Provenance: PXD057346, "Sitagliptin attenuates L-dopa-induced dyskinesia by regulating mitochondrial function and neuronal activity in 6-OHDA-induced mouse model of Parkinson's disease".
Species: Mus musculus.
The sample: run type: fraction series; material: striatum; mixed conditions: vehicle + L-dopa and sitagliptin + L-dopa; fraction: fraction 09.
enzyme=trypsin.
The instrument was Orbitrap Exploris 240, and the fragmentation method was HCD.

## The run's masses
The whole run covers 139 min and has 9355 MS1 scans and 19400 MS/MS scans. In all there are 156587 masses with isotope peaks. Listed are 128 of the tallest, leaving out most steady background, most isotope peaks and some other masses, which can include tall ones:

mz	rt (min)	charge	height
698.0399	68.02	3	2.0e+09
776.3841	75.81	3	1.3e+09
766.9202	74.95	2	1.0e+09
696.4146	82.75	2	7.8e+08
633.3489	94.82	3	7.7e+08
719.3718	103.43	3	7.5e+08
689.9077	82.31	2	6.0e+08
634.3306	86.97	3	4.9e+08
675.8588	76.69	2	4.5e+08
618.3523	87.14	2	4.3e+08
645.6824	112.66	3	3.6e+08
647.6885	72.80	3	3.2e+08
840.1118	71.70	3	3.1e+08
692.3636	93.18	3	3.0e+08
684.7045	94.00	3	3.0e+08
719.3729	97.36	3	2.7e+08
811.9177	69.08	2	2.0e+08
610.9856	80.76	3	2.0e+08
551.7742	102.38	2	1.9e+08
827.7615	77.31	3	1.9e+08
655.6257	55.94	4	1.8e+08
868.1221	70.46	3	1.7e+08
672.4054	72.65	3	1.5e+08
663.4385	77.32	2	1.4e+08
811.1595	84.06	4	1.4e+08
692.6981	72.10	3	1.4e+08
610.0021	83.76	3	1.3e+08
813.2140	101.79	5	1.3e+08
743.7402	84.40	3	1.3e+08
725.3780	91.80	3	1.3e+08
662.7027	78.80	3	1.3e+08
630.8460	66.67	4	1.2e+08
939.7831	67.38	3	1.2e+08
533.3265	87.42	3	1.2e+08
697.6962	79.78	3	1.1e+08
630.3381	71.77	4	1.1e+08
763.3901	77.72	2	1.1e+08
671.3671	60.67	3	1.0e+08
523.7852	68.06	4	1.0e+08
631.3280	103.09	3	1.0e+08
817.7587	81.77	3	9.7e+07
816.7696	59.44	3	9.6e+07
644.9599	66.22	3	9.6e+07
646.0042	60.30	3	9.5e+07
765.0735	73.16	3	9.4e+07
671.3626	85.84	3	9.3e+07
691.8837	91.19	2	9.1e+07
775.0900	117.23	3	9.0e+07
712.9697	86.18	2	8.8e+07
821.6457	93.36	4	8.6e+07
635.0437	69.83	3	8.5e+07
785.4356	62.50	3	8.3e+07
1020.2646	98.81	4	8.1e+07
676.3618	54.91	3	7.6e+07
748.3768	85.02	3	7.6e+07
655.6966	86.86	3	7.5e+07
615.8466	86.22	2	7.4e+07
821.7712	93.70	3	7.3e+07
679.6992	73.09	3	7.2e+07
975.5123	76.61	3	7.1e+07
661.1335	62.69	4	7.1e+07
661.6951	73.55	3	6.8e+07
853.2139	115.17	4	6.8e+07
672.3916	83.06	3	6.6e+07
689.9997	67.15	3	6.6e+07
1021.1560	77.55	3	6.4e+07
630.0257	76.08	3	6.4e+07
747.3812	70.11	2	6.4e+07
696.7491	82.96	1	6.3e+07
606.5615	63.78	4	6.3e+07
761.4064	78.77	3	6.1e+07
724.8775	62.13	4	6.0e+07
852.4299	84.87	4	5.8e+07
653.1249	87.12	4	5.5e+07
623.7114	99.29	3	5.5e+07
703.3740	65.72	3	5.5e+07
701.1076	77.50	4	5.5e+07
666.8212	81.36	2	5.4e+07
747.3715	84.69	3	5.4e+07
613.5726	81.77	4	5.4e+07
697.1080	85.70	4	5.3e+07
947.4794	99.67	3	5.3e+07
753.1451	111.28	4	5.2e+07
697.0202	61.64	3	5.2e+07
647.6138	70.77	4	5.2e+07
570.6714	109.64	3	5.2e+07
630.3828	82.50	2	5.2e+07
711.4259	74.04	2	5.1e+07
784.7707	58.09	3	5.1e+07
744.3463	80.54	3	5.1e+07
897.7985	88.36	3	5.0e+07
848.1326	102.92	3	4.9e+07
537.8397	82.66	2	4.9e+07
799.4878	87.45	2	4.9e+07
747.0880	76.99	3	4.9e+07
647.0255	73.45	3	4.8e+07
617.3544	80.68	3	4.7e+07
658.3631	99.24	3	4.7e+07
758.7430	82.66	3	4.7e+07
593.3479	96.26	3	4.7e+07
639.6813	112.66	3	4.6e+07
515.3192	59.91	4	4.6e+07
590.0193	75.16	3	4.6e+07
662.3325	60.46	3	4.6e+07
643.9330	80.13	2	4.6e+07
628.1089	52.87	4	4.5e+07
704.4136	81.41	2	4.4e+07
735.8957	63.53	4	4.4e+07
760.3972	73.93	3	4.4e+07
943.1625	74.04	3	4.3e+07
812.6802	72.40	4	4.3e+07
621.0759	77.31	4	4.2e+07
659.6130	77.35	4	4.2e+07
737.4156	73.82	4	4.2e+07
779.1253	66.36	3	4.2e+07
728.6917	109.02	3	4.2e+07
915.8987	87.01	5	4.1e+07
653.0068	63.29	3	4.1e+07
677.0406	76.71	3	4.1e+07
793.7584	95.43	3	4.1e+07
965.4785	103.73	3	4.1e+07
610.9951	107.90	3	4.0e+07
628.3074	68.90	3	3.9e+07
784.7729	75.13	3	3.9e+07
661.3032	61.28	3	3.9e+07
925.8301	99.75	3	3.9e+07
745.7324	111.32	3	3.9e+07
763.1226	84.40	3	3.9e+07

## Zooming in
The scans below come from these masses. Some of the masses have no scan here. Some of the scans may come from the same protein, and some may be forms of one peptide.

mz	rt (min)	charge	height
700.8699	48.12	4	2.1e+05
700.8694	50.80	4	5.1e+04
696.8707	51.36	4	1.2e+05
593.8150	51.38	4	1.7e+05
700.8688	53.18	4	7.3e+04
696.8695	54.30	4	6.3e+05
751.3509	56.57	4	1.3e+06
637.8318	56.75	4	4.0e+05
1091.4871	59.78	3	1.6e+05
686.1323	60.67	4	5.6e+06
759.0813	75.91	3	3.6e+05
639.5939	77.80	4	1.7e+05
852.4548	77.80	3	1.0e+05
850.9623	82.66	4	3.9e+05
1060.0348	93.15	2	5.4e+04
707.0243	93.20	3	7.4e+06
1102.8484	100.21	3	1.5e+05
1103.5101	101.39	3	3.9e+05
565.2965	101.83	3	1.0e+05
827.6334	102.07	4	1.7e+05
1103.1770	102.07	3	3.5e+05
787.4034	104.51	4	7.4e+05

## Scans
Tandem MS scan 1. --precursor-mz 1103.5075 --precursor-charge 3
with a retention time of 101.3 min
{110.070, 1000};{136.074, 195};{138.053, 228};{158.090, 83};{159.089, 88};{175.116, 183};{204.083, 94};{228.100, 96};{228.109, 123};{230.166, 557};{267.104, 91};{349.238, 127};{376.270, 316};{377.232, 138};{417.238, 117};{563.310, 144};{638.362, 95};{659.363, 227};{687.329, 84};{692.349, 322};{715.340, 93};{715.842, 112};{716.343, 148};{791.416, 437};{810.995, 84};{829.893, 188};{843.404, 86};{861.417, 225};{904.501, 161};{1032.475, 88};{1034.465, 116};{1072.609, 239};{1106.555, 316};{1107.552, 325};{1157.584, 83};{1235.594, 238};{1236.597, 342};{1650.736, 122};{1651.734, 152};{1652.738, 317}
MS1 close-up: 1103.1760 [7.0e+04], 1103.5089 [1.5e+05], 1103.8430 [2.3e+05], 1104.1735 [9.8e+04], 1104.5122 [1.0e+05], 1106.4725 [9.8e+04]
Top candidate: [+229.1629]-FWEVISDEHGIDPSGNYVGDSDLQ[+0.9840]LER isolated at M+1
Chance of being right: 65%
Alternative assignments: none found
Protein: Tubulin beta-3 chain (Tubb3, Q9ERD7), if the peptide is right
Identified fragments:
110.070 → imm H
230.166 → intact tag
791.416 → b(4)
1236.597 → b(8) iso1
1107.552 → b(7) iso1
692.349 → b(3)
1106.555 → b(7)
1235.594 → b(8)
659.363 → y(5)
861.417 → y(7)
136.074 → imm Y
175.116 → y(1)
904.501 → b(5)
1651.734 → y(15) iso1
716.343 → b(10)²⁺ iso2
563.310 → b(2)
377.232 → b(1)
349.238 → a(1)
1650.736 → y(15)
417.238 → y(3)
715.842 → b(10)²⁺ iso1
715.340 → b(10)²⁺
267.104 → internal-EH
159.089 → imm W
843.404 → y(7)-H2O
158.090 → y(1)-NH3

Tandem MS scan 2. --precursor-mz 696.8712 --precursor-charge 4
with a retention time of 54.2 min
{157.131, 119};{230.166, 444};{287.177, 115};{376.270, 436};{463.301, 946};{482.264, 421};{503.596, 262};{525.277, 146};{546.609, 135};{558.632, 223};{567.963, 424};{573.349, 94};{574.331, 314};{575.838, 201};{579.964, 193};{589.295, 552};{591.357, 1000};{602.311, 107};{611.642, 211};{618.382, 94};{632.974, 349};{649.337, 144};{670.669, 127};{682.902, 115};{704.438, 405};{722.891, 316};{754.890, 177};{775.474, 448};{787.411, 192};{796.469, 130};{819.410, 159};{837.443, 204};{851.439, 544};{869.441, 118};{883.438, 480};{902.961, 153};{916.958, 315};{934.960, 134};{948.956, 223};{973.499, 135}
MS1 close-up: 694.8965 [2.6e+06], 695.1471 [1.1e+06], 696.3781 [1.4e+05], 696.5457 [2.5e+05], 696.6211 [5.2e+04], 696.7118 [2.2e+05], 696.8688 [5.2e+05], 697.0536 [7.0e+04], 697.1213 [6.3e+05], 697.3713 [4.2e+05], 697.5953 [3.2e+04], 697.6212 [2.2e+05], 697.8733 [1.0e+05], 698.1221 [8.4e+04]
Top candidate: [+229.1629]-GRMSM[+15.9949]K[+229.1629]EVDEQMLAIQSK[+229.1629]
Chance of being right: 60%
Alternative assignments: [+229.1629]-GRM[+15.9949]SMK[+229.1629]EVDEQMLAIQSK[+229.1629] (prob. 40%)
Protein: Tubulin beta-3 chain (Tubb3, Q9ERD7)
Identified fragments (first sequence):
591.357 → y(3)
463.301 → y(2)
589.295 → b(11)³⁺
883.438 → b(11)²⁺
775.474 → y(5)
230.166 → intact tag
376.270 → y(1)
704.438 → y(4)
632.974 → b(12)³⁺
503.596 → b(9)³⁺
948.956 → b(12)²⁺
754.890 → b(9)²⁺
819.410 → b(10)²⁺
546.609 → b(10)³⁺
670.669 → b(13)³⁺
287.177 → y(3)-H2O²⁺
573.349 → y(3)-H2O

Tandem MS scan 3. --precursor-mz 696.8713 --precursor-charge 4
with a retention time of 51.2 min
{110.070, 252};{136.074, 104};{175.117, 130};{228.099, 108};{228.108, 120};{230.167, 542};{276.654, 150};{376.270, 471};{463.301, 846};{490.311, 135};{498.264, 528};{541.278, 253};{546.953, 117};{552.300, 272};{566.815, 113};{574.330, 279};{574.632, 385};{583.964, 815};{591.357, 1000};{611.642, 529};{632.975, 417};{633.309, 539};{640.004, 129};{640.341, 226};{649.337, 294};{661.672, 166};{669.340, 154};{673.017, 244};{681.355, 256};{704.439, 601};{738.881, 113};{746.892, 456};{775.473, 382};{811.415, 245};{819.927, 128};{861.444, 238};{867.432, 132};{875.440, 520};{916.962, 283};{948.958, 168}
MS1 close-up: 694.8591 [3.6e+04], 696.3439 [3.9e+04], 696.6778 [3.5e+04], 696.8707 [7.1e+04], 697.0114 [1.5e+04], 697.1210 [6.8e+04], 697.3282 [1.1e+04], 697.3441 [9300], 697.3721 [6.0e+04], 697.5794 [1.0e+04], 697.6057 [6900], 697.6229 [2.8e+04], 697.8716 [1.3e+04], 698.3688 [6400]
Top candidate: [+229.1629]-GRMSMK[+229.1629]EVDEQM[+15.9949]LAIQSK[+229.1629]
Chance of being right: 99%
Alternative assignments: none found
Protein: Tubulin beta-3 chain (Tubb3, Q9ERD7)
Identified fragments:
591.357 → y(3)
463.301 → y(2)
583.964 → b(11)³⁺
704.439 → y(4)
230.167 → intact tag
633.309 → b(12)³⁺ iso1
498.264 → b(9)³⁺
875.440 → b(11)²⁺
376.270 → y(1)
746.892 → b(9)²⁺
632.975 → b(12)³⁺
775.473 → y(5)
574.330 → b(3)
541.278 → b(10)³⁺
811.415 → b(10)²⁺
948.958 → b(12)²⁺
566.815 → b(6)-NH3²⁺

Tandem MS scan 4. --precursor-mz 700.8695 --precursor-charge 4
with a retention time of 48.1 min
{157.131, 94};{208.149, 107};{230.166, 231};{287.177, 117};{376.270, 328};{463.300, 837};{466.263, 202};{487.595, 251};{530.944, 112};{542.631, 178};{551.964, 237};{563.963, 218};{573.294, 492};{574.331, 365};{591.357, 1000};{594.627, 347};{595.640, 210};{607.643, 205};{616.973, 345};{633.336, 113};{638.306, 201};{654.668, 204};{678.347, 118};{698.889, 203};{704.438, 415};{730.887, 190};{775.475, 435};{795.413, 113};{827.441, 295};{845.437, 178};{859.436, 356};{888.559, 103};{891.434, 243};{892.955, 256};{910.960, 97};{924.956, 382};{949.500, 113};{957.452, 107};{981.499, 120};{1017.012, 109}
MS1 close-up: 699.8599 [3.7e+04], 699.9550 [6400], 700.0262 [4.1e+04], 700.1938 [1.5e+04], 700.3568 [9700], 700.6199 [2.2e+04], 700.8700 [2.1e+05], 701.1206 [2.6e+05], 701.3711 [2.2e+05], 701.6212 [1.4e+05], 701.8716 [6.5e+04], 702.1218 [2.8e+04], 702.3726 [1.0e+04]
Against scan 3, this peptide measures about 15.99 Da heavier. The peaks in common include scan 3's y(1), y(2), y(3), y(4) and y(5). Shifted by that mass, divided by the ion's charge: scan 3's b(12)³⁺ to 638.306.
Top candidate: [+229.1629]-GRM[+15.9949]SM[+15.9949]K[+229.1629]EVDEQMLAIQSK[+229.1629]
Chance of being right: 65%
Alternative assignments: [+229.1629]-GRM[+15.9949]SMK[+229.1629]EVDEQM[+15.9949]LAIQSK[+229.1629] (prob. 20%)
Protein: Tubulin beta-3 chain (Tubb3, Q9ERD7)
Identified fragments (first sequence):
591.357 → y(3)
463.300 → y(2)
573.294 → b(3)-NH3
775.475 → y(5)
704.438 → y(4)
574.331 → y(8)²⁺
594.627 → b(11)³⁺
376.270 → y(1)
891.434 → b(11)²⁺
230.166 → intact tag
638.306 → b(12)³⁺
287.177 → y(3)-H2O²⁺
888.559 → y(6)

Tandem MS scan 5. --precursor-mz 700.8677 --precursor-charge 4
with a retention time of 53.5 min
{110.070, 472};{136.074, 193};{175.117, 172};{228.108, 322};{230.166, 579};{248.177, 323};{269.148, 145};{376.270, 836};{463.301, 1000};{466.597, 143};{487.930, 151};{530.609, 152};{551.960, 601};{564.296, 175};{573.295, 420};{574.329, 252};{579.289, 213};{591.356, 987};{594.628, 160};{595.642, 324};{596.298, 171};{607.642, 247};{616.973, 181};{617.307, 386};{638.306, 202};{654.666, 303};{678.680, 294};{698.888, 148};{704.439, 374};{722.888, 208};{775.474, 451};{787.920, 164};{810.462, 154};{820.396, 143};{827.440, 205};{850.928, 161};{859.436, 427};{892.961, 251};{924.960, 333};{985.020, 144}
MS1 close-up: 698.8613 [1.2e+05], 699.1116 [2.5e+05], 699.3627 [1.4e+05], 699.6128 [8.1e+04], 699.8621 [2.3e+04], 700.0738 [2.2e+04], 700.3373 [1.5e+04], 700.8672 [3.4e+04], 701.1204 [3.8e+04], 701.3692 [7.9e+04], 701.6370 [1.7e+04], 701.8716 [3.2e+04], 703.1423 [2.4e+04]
Compared with scan 3, the neutral mass is about 15.99 Da heavier. Recurring here: that scan's y(1), y(2), y(3), y(4) and y(5). Moved by the same mass, divided by the ion's charge: that scan's b(12)³⁺ to 638.306.
Top candidate: [+229.1629]-GRM[+15.9949]SMK[+229.1629]EVDEQM[+15.9949]LAIQSK[+229.1629]
Chance of being right: 75%
Alternative assignments: [+229.1629]-GRM[+15.9949]SM[+15.9949]K[+229.1629]EVDEQMLAIQSK[+229.1629] (prob. 5%); [+229.1629]-GRMSM[+15.9949]K[+229.1629]EVDEQM[+15.9949]LAIQSK[+229.1629] (prob. 5%)
Protein: Tubulin beta-3 chain (Tubb3, Q9ERD7)
Identified fragments (first sequence):
463.301 → y(2)
591.356 → y(3)
376.270 → y(1)
230.166 → intact tag
775.474 → y(5)
573.295 → b(3)-NH3
704.439 → y(4)
574.329 → y(3)-NH3
638.306 → b(12)³⁺

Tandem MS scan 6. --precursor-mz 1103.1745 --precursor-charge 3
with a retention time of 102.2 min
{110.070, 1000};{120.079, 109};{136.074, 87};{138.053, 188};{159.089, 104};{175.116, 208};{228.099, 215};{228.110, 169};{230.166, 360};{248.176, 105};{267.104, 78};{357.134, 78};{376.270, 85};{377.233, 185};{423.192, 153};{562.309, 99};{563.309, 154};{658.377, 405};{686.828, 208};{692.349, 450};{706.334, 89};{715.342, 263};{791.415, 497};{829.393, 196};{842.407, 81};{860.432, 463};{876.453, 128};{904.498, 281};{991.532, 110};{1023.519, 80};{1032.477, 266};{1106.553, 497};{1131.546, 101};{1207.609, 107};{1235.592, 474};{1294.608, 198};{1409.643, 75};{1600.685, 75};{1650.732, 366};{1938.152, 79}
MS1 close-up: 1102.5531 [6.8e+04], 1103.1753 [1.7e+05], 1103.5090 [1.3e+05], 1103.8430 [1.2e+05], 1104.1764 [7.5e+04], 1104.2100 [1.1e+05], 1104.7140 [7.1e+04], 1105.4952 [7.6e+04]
Top candidate: [+229.1629]-FWEVISDEHGIDPSGN[+0.9840]YVGDSDLQLER
Chance of being right: 98%
Alternative assignments: none found
Protein: Tubulin beta-3 chain (Tubb3, Q9ERD7)
Identified fragments:
110.070 → imm H
791.415 → b(4)
1106.553 → b(7)
1235.592 → b(8)
860.432 → y(7)
692.349 → b(3)
658.377 → y(5)
1650.732 → y(15)
230.166 → intact tag
904.498 → b(5)
1032.477 → y(9)
715.342 → b(10)²⁺
175.116 → y(1)
686.828 → b(9)²⁺
1294.608 → y(11)
829.393 → b(12)²⁺
377.233 → b(1)
563.309 → b(2)
423.192 → internal-HGID
991.532 → b(6)
120.079 → imm F
159.089 → imm W
1131.546 → y(10)
706.334 → b(10)-H2O²⁺
136.074 → imm Y
267.104 → internal-EH
357.134 → internal-DPSG
1409.643 → y(12)

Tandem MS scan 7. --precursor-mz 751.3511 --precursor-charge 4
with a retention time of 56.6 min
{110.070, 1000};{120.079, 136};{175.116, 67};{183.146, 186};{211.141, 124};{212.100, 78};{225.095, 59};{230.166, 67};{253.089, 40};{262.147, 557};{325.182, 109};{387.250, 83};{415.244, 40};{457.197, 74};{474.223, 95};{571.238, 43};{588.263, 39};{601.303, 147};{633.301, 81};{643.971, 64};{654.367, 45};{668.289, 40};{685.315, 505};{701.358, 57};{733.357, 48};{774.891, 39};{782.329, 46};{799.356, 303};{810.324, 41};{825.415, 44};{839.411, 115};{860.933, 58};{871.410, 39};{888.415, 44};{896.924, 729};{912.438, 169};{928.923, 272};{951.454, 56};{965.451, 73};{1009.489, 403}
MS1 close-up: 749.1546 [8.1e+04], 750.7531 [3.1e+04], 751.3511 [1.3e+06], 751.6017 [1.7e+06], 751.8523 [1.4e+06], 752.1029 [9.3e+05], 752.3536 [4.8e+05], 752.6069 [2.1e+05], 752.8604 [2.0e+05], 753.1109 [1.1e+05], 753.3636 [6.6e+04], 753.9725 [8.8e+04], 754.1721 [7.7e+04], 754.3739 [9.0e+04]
Top candidate: [+229.1629]-ANM[+15.9949]GVFREDVTFEDHPLNPNPDSR
Chance of being right: 99%
Alternative assignments: none found
Protein: TBC1 domain family member 13 (Tbc1d13, Q8R3D1)
Identified fragments:
110.070 → imm H
262.147 → y(2)
685.315 → y(6)
1009.489 → y(9)
799.356 → y(7)
928.923 → b(14)²⁺
183.146 → internal-PL-CO
912.438 → y(8)
120.079 → imm F
211.141 → internal-PL
325.182 → internal-PLN
474.223 → y(4)
387.250 → a(2)
633.301 → b(9)²⁺
212.100 → internal-NP
457.197 → y(4)-NH3
230.166 → intact tag
175.116 → y(1)
225.095 → internal-DH-CO
733.357 → b(11)²⁺
782.329 → y(7)-NH3
654.367 → b(5)-CH4SO
571.238 → y(5)-NH3
415.244 → b(2)
668.289 → y(6)-NH3
253.089 → internal-DH
588.263 → y(5)
871.410 → b(13)²⁺

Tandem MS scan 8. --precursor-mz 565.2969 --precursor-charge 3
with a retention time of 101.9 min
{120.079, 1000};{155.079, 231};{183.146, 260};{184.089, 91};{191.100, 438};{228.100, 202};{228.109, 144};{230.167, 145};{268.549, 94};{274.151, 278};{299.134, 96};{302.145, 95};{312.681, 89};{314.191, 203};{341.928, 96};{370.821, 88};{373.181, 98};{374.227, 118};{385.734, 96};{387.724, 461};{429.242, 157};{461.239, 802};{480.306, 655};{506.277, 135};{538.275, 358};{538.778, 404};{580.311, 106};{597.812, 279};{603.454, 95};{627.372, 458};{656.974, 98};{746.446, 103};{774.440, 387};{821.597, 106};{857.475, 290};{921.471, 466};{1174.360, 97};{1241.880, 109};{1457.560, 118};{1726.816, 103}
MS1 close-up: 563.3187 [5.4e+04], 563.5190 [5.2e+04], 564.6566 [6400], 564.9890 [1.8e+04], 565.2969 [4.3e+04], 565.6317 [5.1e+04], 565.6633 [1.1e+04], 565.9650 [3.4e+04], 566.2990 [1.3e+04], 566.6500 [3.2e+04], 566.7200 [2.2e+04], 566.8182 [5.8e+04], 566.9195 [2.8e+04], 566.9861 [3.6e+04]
Top candidate: [+229.1629]-LHFFM[+15.9949]PGFAPLTA
Chance of being right: 99%
Alternative assignments: none found
Protein: Tubulin beta-3 chain (Tubb3, Q9ERD7) (or a close relative)
Identified fragments:
120.079 → imm F
461.239 → b(5)²⁺
480.306 → b(2)
921.471 → b(5)
387.724 → b(4)²⁺
627.372 → b(3)
191.100 → y(2)
538.778 → b(7)²⁺ iso1
774.440 → b(4)
538.275 → b(7)²⁺
857.475 → b(5)-CH4SO
155.079 → internal-PG
314.191 → b(3)²⁺
429.242 → internal-FAPL
230.167 → intact tag
746.446 → a(4)
373.181 → internal-PGFA
302.145 → internal-PGF

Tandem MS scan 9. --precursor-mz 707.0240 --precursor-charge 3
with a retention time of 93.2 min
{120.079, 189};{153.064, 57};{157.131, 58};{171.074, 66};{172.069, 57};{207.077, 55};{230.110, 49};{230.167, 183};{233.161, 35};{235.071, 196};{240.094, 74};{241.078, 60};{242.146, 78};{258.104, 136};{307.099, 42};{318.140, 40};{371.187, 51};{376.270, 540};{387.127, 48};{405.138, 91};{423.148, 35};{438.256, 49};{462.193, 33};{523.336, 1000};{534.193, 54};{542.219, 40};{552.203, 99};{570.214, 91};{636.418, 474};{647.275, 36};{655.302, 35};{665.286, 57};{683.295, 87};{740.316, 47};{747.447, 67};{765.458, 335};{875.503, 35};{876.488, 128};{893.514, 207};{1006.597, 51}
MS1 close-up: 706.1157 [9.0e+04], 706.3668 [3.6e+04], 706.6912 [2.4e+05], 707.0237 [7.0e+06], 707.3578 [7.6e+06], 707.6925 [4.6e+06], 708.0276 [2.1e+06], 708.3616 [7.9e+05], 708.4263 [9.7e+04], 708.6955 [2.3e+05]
Top candidate: M[+15.9949]SSTFIGNSTAIQELFK[+229.1629]
Chance of being right: 99%
Alternative assignments: none found
Protein: Tubulin beta-3 chain (Tubb3, Q9ERD7)
Identified fragments:
523.336 → y(2)
376.270 → y(1)
636.418 → y(3)
765.458 → y(4)
893.514 → y(5)
235.071 → b(2)
120.079 → imm F
230.167 → intact tag
258.104 → b(3)-CH4SO
876.488 → y(5)-NH3
552.203 → b(5)-H2O
405.138 → b(4)-H2O
570.214 → b(5)
683.295 → b(6)
242.146 → internal-IQ
747.447 → y(4)-H2O
171.074 → b(2)-CH4SO
172.069 → internal-GN
665.286 → b(6)-H2O
207.077 → a(2)
371.187 → internal-IQE
1006.597 → y(6)
438.256 → y(5)-H2O²⁺
740.316 → b(7)
542.219 → a(5)
655.302 → a(6)
423.148 → b(4)
875.503 → y(5)-H2O

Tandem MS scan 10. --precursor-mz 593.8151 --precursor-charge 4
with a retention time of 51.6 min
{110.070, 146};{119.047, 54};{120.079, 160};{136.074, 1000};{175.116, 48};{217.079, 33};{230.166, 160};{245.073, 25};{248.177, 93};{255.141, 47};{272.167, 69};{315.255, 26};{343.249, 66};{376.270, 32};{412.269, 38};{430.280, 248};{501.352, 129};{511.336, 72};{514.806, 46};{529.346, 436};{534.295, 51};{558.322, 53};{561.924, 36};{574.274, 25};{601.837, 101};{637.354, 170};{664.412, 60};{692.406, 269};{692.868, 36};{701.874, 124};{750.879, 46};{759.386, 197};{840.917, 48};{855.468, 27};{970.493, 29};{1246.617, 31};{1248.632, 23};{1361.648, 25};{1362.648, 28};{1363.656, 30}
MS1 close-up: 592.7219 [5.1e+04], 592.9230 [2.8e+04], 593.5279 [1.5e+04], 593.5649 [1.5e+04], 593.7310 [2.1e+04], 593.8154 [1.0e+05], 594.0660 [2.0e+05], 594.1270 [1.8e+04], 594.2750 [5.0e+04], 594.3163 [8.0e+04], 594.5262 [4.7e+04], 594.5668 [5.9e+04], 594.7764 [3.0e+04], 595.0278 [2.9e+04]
Top candidate: [+229.1629]-ISVYYN[+0.9840]EASSHK[+229.1629]YVPR
Chance of being right: 99%
Alternative assignments: none found
Protein: Tubulin beta-3 chain (Tubb3, Q9ERD7)
Identified fragments:
136.074 → imm Y
529.346 → b(3)
692.406 → b(4)
430.280 → b(2)
759.386 → y(11)²⁺
637.354 → y(9)²⁺
230.166 → intact tag
110.070 → imm H
501.352 → a(3)
701.874 → y(10)²⁺
601.837 → y(8)²⁺
511.336 → b(3)-H2O
272.167 → y(2)
343.249 → b(1)
664.412 → a(4)
558.322 → y(7)²⁺
534.295 → y(4)
175.116 → y(1)
840.917 → y(12)²⁺
255.141 → y(2)-NH3
514.806 → y(6)²⁺
750.879 → y(11)-NH3²⁺
412.269 → b(2)-H2O
692.868 → y(10)-H2O²⁺
217.079 → internal-N[+0.9840]E-CO
970.493 → b(6)
855.468 → b(5)
315.255 → a(1)
245.073 → internal-N[+0.9840]E

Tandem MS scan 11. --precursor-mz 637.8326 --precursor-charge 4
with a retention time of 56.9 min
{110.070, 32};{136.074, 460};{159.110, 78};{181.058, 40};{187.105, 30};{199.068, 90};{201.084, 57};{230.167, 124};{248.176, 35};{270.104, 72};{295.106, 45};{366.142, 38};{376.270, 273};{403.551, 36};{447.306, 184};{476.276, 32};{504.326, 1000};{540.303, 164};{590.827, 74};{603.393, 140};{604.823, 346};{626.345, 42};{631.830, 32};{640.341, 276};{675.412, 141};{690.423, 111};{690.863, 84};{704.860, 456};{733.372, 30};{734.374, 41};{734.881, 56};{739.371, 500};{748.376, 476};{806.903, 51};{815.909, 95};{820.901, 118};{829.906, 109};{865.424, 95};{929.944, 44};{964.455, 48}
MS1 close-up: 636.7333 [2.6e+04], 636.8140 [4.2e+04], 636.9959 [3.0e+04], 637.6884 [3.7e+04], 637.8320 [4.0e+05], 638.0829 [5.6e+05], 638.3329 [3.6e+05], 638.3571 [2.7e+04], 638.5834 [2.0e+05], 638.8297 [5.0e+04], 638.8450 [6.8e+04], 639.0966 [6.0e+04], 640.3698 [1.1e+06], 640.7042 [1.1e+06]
Top candidate: [+229.1629]-ERHVSIQEAESYAESVGAK[+229.1629]
Chance of being right: 99%
Alternative assignments: none found
Protein: Ras-related protein Rab-21 (Rab21, P35282)
Identified fragments:
504.326 → y(3)
739.371 → b(11)-H2O²⁺
748.376 → b(11)²⁺
136.074 → imm Y
704.860 → b(10)²⁺
604.823 → b(8)²⁺
640.341 → b(9)²⁺
376.270 → y(1)
447.306 → y(2)
540.303 → b(7)²⁺
603.393 → y(4)
230.167 → intact tag
820.901 → b(12)-H2O²⁺
690.423 → y(5)
829.906 → b(12)²⁺
865.424 → b(13)²⁺
159.110 → internal-VS-CO
201.084 → internal-EA
964.455 → b(15)-H2O²⁺
929.944 → b(14)²⁺
403.551 → b(8)³⁺
110.070 → imm H
631.830 → b(9)-NH3²⁺
476.276 → b(6)²⁺
187.105 → internal-VS

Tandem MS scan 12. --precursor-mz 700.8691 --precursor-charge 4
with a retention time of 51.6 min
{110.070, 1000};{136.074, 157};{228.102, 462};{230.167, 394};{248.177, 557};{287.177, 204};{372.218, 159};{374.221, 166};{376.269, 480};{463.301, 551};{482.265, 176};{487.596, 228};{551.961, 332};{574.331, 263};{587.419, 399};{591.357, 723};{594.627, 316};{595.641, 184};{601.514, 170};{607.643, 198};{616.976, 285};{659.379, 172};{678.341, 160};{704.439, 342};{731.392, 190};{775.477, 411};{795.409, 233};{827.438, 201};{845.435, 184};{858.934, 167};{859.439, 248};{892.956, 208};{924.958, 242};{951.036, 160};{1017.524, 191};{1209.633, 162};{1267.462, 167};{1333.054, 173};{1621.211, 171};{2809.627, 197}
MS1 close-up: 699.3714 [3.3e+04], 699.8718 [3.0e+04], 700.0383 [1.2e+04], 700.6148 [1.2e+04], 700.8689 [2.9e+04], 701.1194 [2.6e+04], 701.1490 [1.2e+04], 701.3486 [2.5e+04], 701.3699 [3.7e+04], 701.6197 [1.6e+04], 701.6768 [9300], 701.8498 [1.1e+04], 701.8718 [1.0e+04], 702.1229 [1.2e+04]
Relative to scan 3, the neutral mass is about 15.99 Da heavier. Shared peaks include scan 3's y(1), y(2), y(3), y(4) and y(5).
Top candidate: [+229.1629]-GRM[+15.9949]SMK[+229.1629]EVDEQM[+15.9949]LAIQSK[+229.1629]
Chance of being right: 80%
Alternative assignments: [+229.1629]-GRMSM[+15.9949]K[+229.1629]EVDEQM[+15.9949]LAIQSK[+229.1629] (prob. 5%)
Protein: Tubulin beta-3 chain (Tubb3, Q9ERD7)
Identified fragments (first sequence):
591.357 → y(3)
463.301 → y(2)
376.269 → y(1)
775.477 → y(5)
230.167 → intact tag
704.439 → y(4)
574.331 → y(3)-NH3
287.177 → y(3)-H2O²⁺

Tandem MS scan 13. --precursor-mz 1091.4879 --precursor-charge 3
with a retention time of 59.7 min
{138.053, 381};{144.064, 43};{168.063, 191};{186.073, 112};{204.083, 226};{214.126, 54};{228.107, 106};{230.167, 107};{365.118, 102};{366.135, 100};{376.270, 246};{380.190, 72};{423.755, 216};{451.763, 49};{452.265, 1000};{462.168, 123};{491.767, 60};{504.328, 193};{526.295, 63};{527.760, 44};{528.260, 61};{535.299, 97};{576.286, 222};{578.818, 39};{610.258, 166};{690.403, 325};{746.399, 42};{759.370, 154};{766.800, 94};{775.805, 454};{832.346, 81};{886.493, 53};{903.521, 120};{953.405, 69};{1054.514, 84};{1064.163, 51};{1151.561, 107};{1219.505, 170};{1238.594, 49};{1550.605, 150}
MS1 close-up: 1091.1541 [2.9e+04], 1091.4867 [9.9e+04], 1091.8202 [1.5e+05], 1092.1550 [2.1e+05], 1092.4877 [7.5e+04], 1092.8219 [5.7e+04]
Top candidate: [+229.1629]-EREDESEDESDILEESPC[+47.9847]GRWQK[+229.1629]
Chance of being right: 90%
Alternative assignments: none found
Protein: Nuclear receptor-binding protein 2 (Nrbp2, Q91V36)
Identified fragments:
452.265 → y(5)²⁺
775.805 → b(11)²⁺
690.403 → y(3)
376.270 → y(1)
576.286 → y(7)²⁺
423.755 → y(4)²⁺
504.328 → y(2)
1219.505 → b(8)
610.258 → b(8)²⁺
759.370 → b(4)
1550.605 → b(11)
462.168 → internal-PC[+47.9847]GR
903.521 → y(5)
230.167 → intact tag
1151.561 → y(7)
365.118 → internal-C[+47.9847]GR
766.800 → b(11)-H2O²⁺
1054.514 → y(6)
832.346 → b(12)²⁺
380.190 → b(4)²⁺
953.405 → b(14)²⁺
528.260 → internal-GRWQ
214.126 → internal-GR
886.493 → y(5)-NH3
1238.594 → y(8)
527.760 → y(6)²⁺

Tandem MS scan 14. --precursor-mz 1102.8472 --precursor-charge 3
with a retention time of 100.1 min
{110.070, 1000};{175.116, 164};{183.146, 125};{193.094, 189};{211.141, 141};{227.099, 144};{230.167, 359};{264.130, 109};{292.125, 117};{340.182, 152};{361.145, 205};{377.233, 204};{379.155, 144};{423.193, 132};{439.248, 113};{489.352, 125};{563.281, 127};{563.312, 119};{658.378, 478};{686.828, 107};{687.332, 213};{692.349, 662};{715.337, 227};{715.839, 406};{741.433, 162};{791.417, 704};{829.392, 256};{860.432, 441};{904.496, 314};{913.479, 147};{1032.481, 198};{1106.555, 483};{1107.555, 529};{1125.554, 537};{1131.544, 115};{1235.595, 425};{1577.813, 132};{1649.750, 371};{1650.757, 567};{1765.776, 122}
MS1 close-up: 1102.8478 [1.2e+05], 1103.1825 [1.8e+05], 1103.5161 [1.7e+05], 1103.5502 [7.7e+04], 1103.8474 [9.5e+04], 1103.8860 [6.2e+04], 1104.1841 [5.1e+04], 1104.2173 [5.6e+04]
Against scan 6, this peptide measures about 0.98 Da lighter. Recurring here: that scan's b(9)²⁺, b(10)²⁺, b(12)²⁺, y(1), y(5), y(7), y(9) and y(10). Shifted by that mass: scan 6's y(15) to 1649.750.
Top candidate: [+229.1629]-FWEVISDEHGIDPSGNYVGDSDLQLER
Chance of being right: 99%
Alternative assignments: none found
Protein: Tubulin beta-3 chain (Tubb3, Q9ERD7)
Identified fragments:
110.070 → imm H
791.417 → b(4)
692.349 → b(3)
1650.757 → y(15) iso1
1107.555 → b(7) iso1
1106.555 → b(7)
658.378 → y(5)
860.432 → y(7)
1235.595 → b(8)
1649.750 → y(15)
230.167 → intact tag
904.496 → b(5)
829.392 → b(12)²⁺
715.337 → b(10)²⁺
377.233 → b(1)
1032.481 → y(9)
175.116 → y(1)
423.193 → internal-HGID
563.312 → b(2)
1131.544 → y(10)
686.828 → b(9)²⁺

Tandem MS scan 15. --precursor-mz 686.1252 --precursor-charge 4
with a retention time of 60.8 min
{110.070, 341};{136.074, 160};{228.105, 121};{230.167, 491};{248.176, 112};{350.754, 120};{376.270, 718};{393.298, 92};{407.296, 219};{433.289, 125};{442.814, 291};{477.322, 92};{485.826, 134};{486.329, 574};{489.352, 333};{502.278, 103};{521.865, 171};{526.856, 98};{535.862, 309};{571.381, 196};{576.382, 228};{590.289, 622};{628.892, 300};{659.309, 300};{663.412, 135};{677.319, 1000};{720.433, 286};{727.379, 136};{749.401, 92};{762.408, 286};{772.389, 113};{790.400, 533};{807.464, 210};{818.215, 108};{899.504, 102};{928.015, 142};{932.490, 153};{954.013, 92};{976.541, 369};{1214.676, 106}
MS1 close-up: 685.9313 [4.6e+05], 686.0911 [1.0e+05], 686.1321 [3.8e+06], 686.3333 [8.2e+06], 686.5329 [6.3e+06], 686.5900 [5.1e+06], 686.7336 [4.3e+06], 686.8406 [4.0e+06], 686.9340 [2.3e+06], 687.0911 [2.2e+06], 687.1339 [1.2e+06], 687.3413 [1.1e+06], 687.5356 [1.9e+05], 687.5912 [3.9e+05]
Top candidate: [+229.1629]-SSADSLPGPISRQPLGAASGSSLK[+229.1629]
Chance of being right: 90%
Alternative assignments: none found
Protein: Nuclear receptor coactivator 5 (Ncoa5, Q91W39)
Identified fragments:
677.319 → b(5)
376.270 → y(1)
590.289 → b(4)
790.400 → b(6)
230.167 → intact tag
976.541 → y(18)²⁺
489.352 → y(2)
659.309 → b(5)-H2O
762.408 → a(6)
720.433 → y(5)
576.382 → y(3)
807.464 → y(6)
932.490 → b(17)²⁺
928.015 → y(17)²⁺
663.412 → y(4)
772.389 → b(6)-H2O
899.504 → y(16)²⁺

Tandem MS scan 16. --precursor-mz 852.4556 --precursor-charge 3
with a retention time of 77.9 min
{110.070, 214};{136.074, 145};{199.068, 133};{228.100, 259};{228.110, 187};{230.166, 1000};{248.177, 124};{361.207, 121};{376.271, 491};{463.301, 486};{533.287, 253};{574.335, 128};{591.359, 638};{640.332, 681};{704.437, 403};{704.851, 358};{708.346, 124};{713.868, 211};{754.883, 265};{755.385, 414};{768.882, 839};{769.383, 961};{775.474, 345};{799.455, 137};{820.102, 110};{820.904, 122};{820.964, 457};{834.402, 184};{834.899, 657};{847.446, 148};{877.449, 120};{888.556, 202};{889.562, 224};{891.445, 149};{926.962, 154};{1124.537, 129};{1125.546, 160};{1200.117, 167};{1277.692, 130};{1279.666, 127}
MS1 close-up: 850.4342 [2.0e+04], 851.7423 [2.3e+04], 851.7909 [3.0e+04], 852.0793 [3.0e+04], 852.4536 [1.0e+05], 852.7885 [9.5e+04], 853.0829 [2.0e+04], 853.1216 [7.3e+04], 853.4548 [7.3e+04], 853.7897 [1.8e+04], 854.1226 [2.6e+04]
Against scan 3, this peptide measures about 229.11 Da lighter. Recurring here: that scan's y(1), y(2), y(3), y(4) and y(5). Shifted by that mass, divided by the ion's charge: that scan's b(12)²⁺ to 834.402 (b(10)²⁺ here).
Top candidate: [+229.1629]-MSMK[+229.1629]EVDEQMLAIQSK[+229.1629]
Chance of being right: 99%
Alternative assignments: none found
Protein: Tubulin beta-3 chain (Tubb3, Q9ERD7)
Identified fragments:
230.166 → intact tag
769.383 → b(9)²⁺ iso1
768.882 → b(9)²⁺
640.332 → b(7)²⁺
591.359 → y(3)
376.271 → y(1)
463.301 → y(2)
704.437 → y(4)
704.851 → b(8)²⁺
775.474 → y(5)
533.287 → b(5)²⁺
889.562 → y(6) iso1
888.556 → y(6)
834.402 → b(10)²⁺
574.335 → y(8)²⁺
1279.666 → b(7)
361.207 → b(1)

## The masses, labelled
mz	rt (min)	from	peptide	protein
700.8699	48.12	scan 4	[+229.1629]-GRM[+15.9949]SM[+15.9949]K[+229.1629]EVDEQMLAIQSK[+229.1629] (site uncertain)	Tubb3
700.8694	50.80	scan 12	[+229.1629]-GRM[+15.9949]SMK[+229.1629]EVDEQM[+15.9949]LAIQSK[+229.1629] (site uncertain)	Tubb3
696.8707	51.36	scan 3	[+229.1629]-GRMSMK[+229.1629]EVDEQM[+15.9949]LAIQSK[+229.1629]	Tubb3
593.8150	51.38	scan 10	[+229.1629]-ISVYYN[+0.9840]EASSHK[+229.1629]YVPR	Tubb3
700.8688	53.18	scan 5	[+229.1629]-GRM[+15.9949]SMK[+229.1629]EVDEQM[+15.9949]LAIQSK[+229.1629] (site uncertain)	Tubb3
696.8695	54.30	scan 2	[+229.1629]-GRMSM[+15.9949]K[+229.1629]EVDEQMLAIQSK[+229.1629] (site uncertain)	Tubb3
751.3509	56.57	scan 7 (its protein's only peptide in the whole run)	[+229.1629]-ANM[+15.9949]GVFREDVTFEDHPLNPNPDSR	Tbc1d13 (rests on one peptide)
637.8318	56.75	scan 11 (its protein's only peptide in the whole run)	[+229.1629]-ERHVSIQEAESYAESVGAK[+229.1629]	Rab21 (rests on one peptide)
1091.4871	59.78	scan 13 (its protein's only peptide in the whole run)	[+229.1629]-EREDESEDESDILEESPC[+47.9847]GRWQK[+229.1629]	Nrbp2 (rests on one peptide)
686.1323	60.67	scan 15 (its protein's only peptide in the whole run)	[+229.1629]-SSADSLPGPISRQPLGAASGSSLK[+229.1629]	Ncoa5 (rests on one peptide)
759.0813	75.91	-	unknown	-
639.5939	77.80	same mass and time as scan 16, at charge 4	[+229.1629]-MSMK[+229.1629]EVDEQMLAIQSK[+229.1629]	Tubb3
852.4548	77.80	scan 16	[+229.1629]-MSMK[+229.1629]EVDEQMLAIQSK[+229.1629]	Tubb3
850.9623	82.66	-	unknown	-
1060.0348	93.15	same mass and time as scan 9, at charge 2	M[+15.9949]SSTFIGNSTAIQELFK[+229.1629]	Tubb3
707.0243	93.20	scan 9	M[+15.9949]SSTFIGNSTAIQELFK[+229.1629]	Tubb3
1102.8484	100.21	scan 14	[+229.1629]-FWEVISDEHGIDPSGNYVGDSDLQLER	Tubb3
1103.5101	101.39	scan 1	[+229.1629]-FWEVISDEHGIDPSGNYVGDSDLQ[+0.9840]LER isolated at M+1 (uncertain)	Tubb3, if the peptide is right
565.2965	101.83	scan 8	[+229.1629]-LHFFM[+15.9949]PGFAPLTA	Tubb3 (or a close relative)
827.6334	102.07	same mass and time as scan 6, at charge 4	[+229.1629]-FWEVISDEHGIDPSGN[+0.9840]YVGDSDLQLER	Tubb3
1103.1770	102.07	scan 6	[+229.1629]-FWEVISDEHGIDPSGN[+0.9840]YVGDSDLQLER	Tubb3
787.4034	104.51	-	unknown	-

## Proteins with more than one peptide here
- Scans 2, 3, 4, 5, 6, 8, 9, 10, 12, 14 and 16: 6 peptides of Tubulin beta-3 chain (Tubb3, Q9ERD7). These scans cover residues 20-62, 263-275, 319-336 and 363-379 of its 450 residues. 1 of the peptides could also come from a close relative. Scan 1 may belong here too.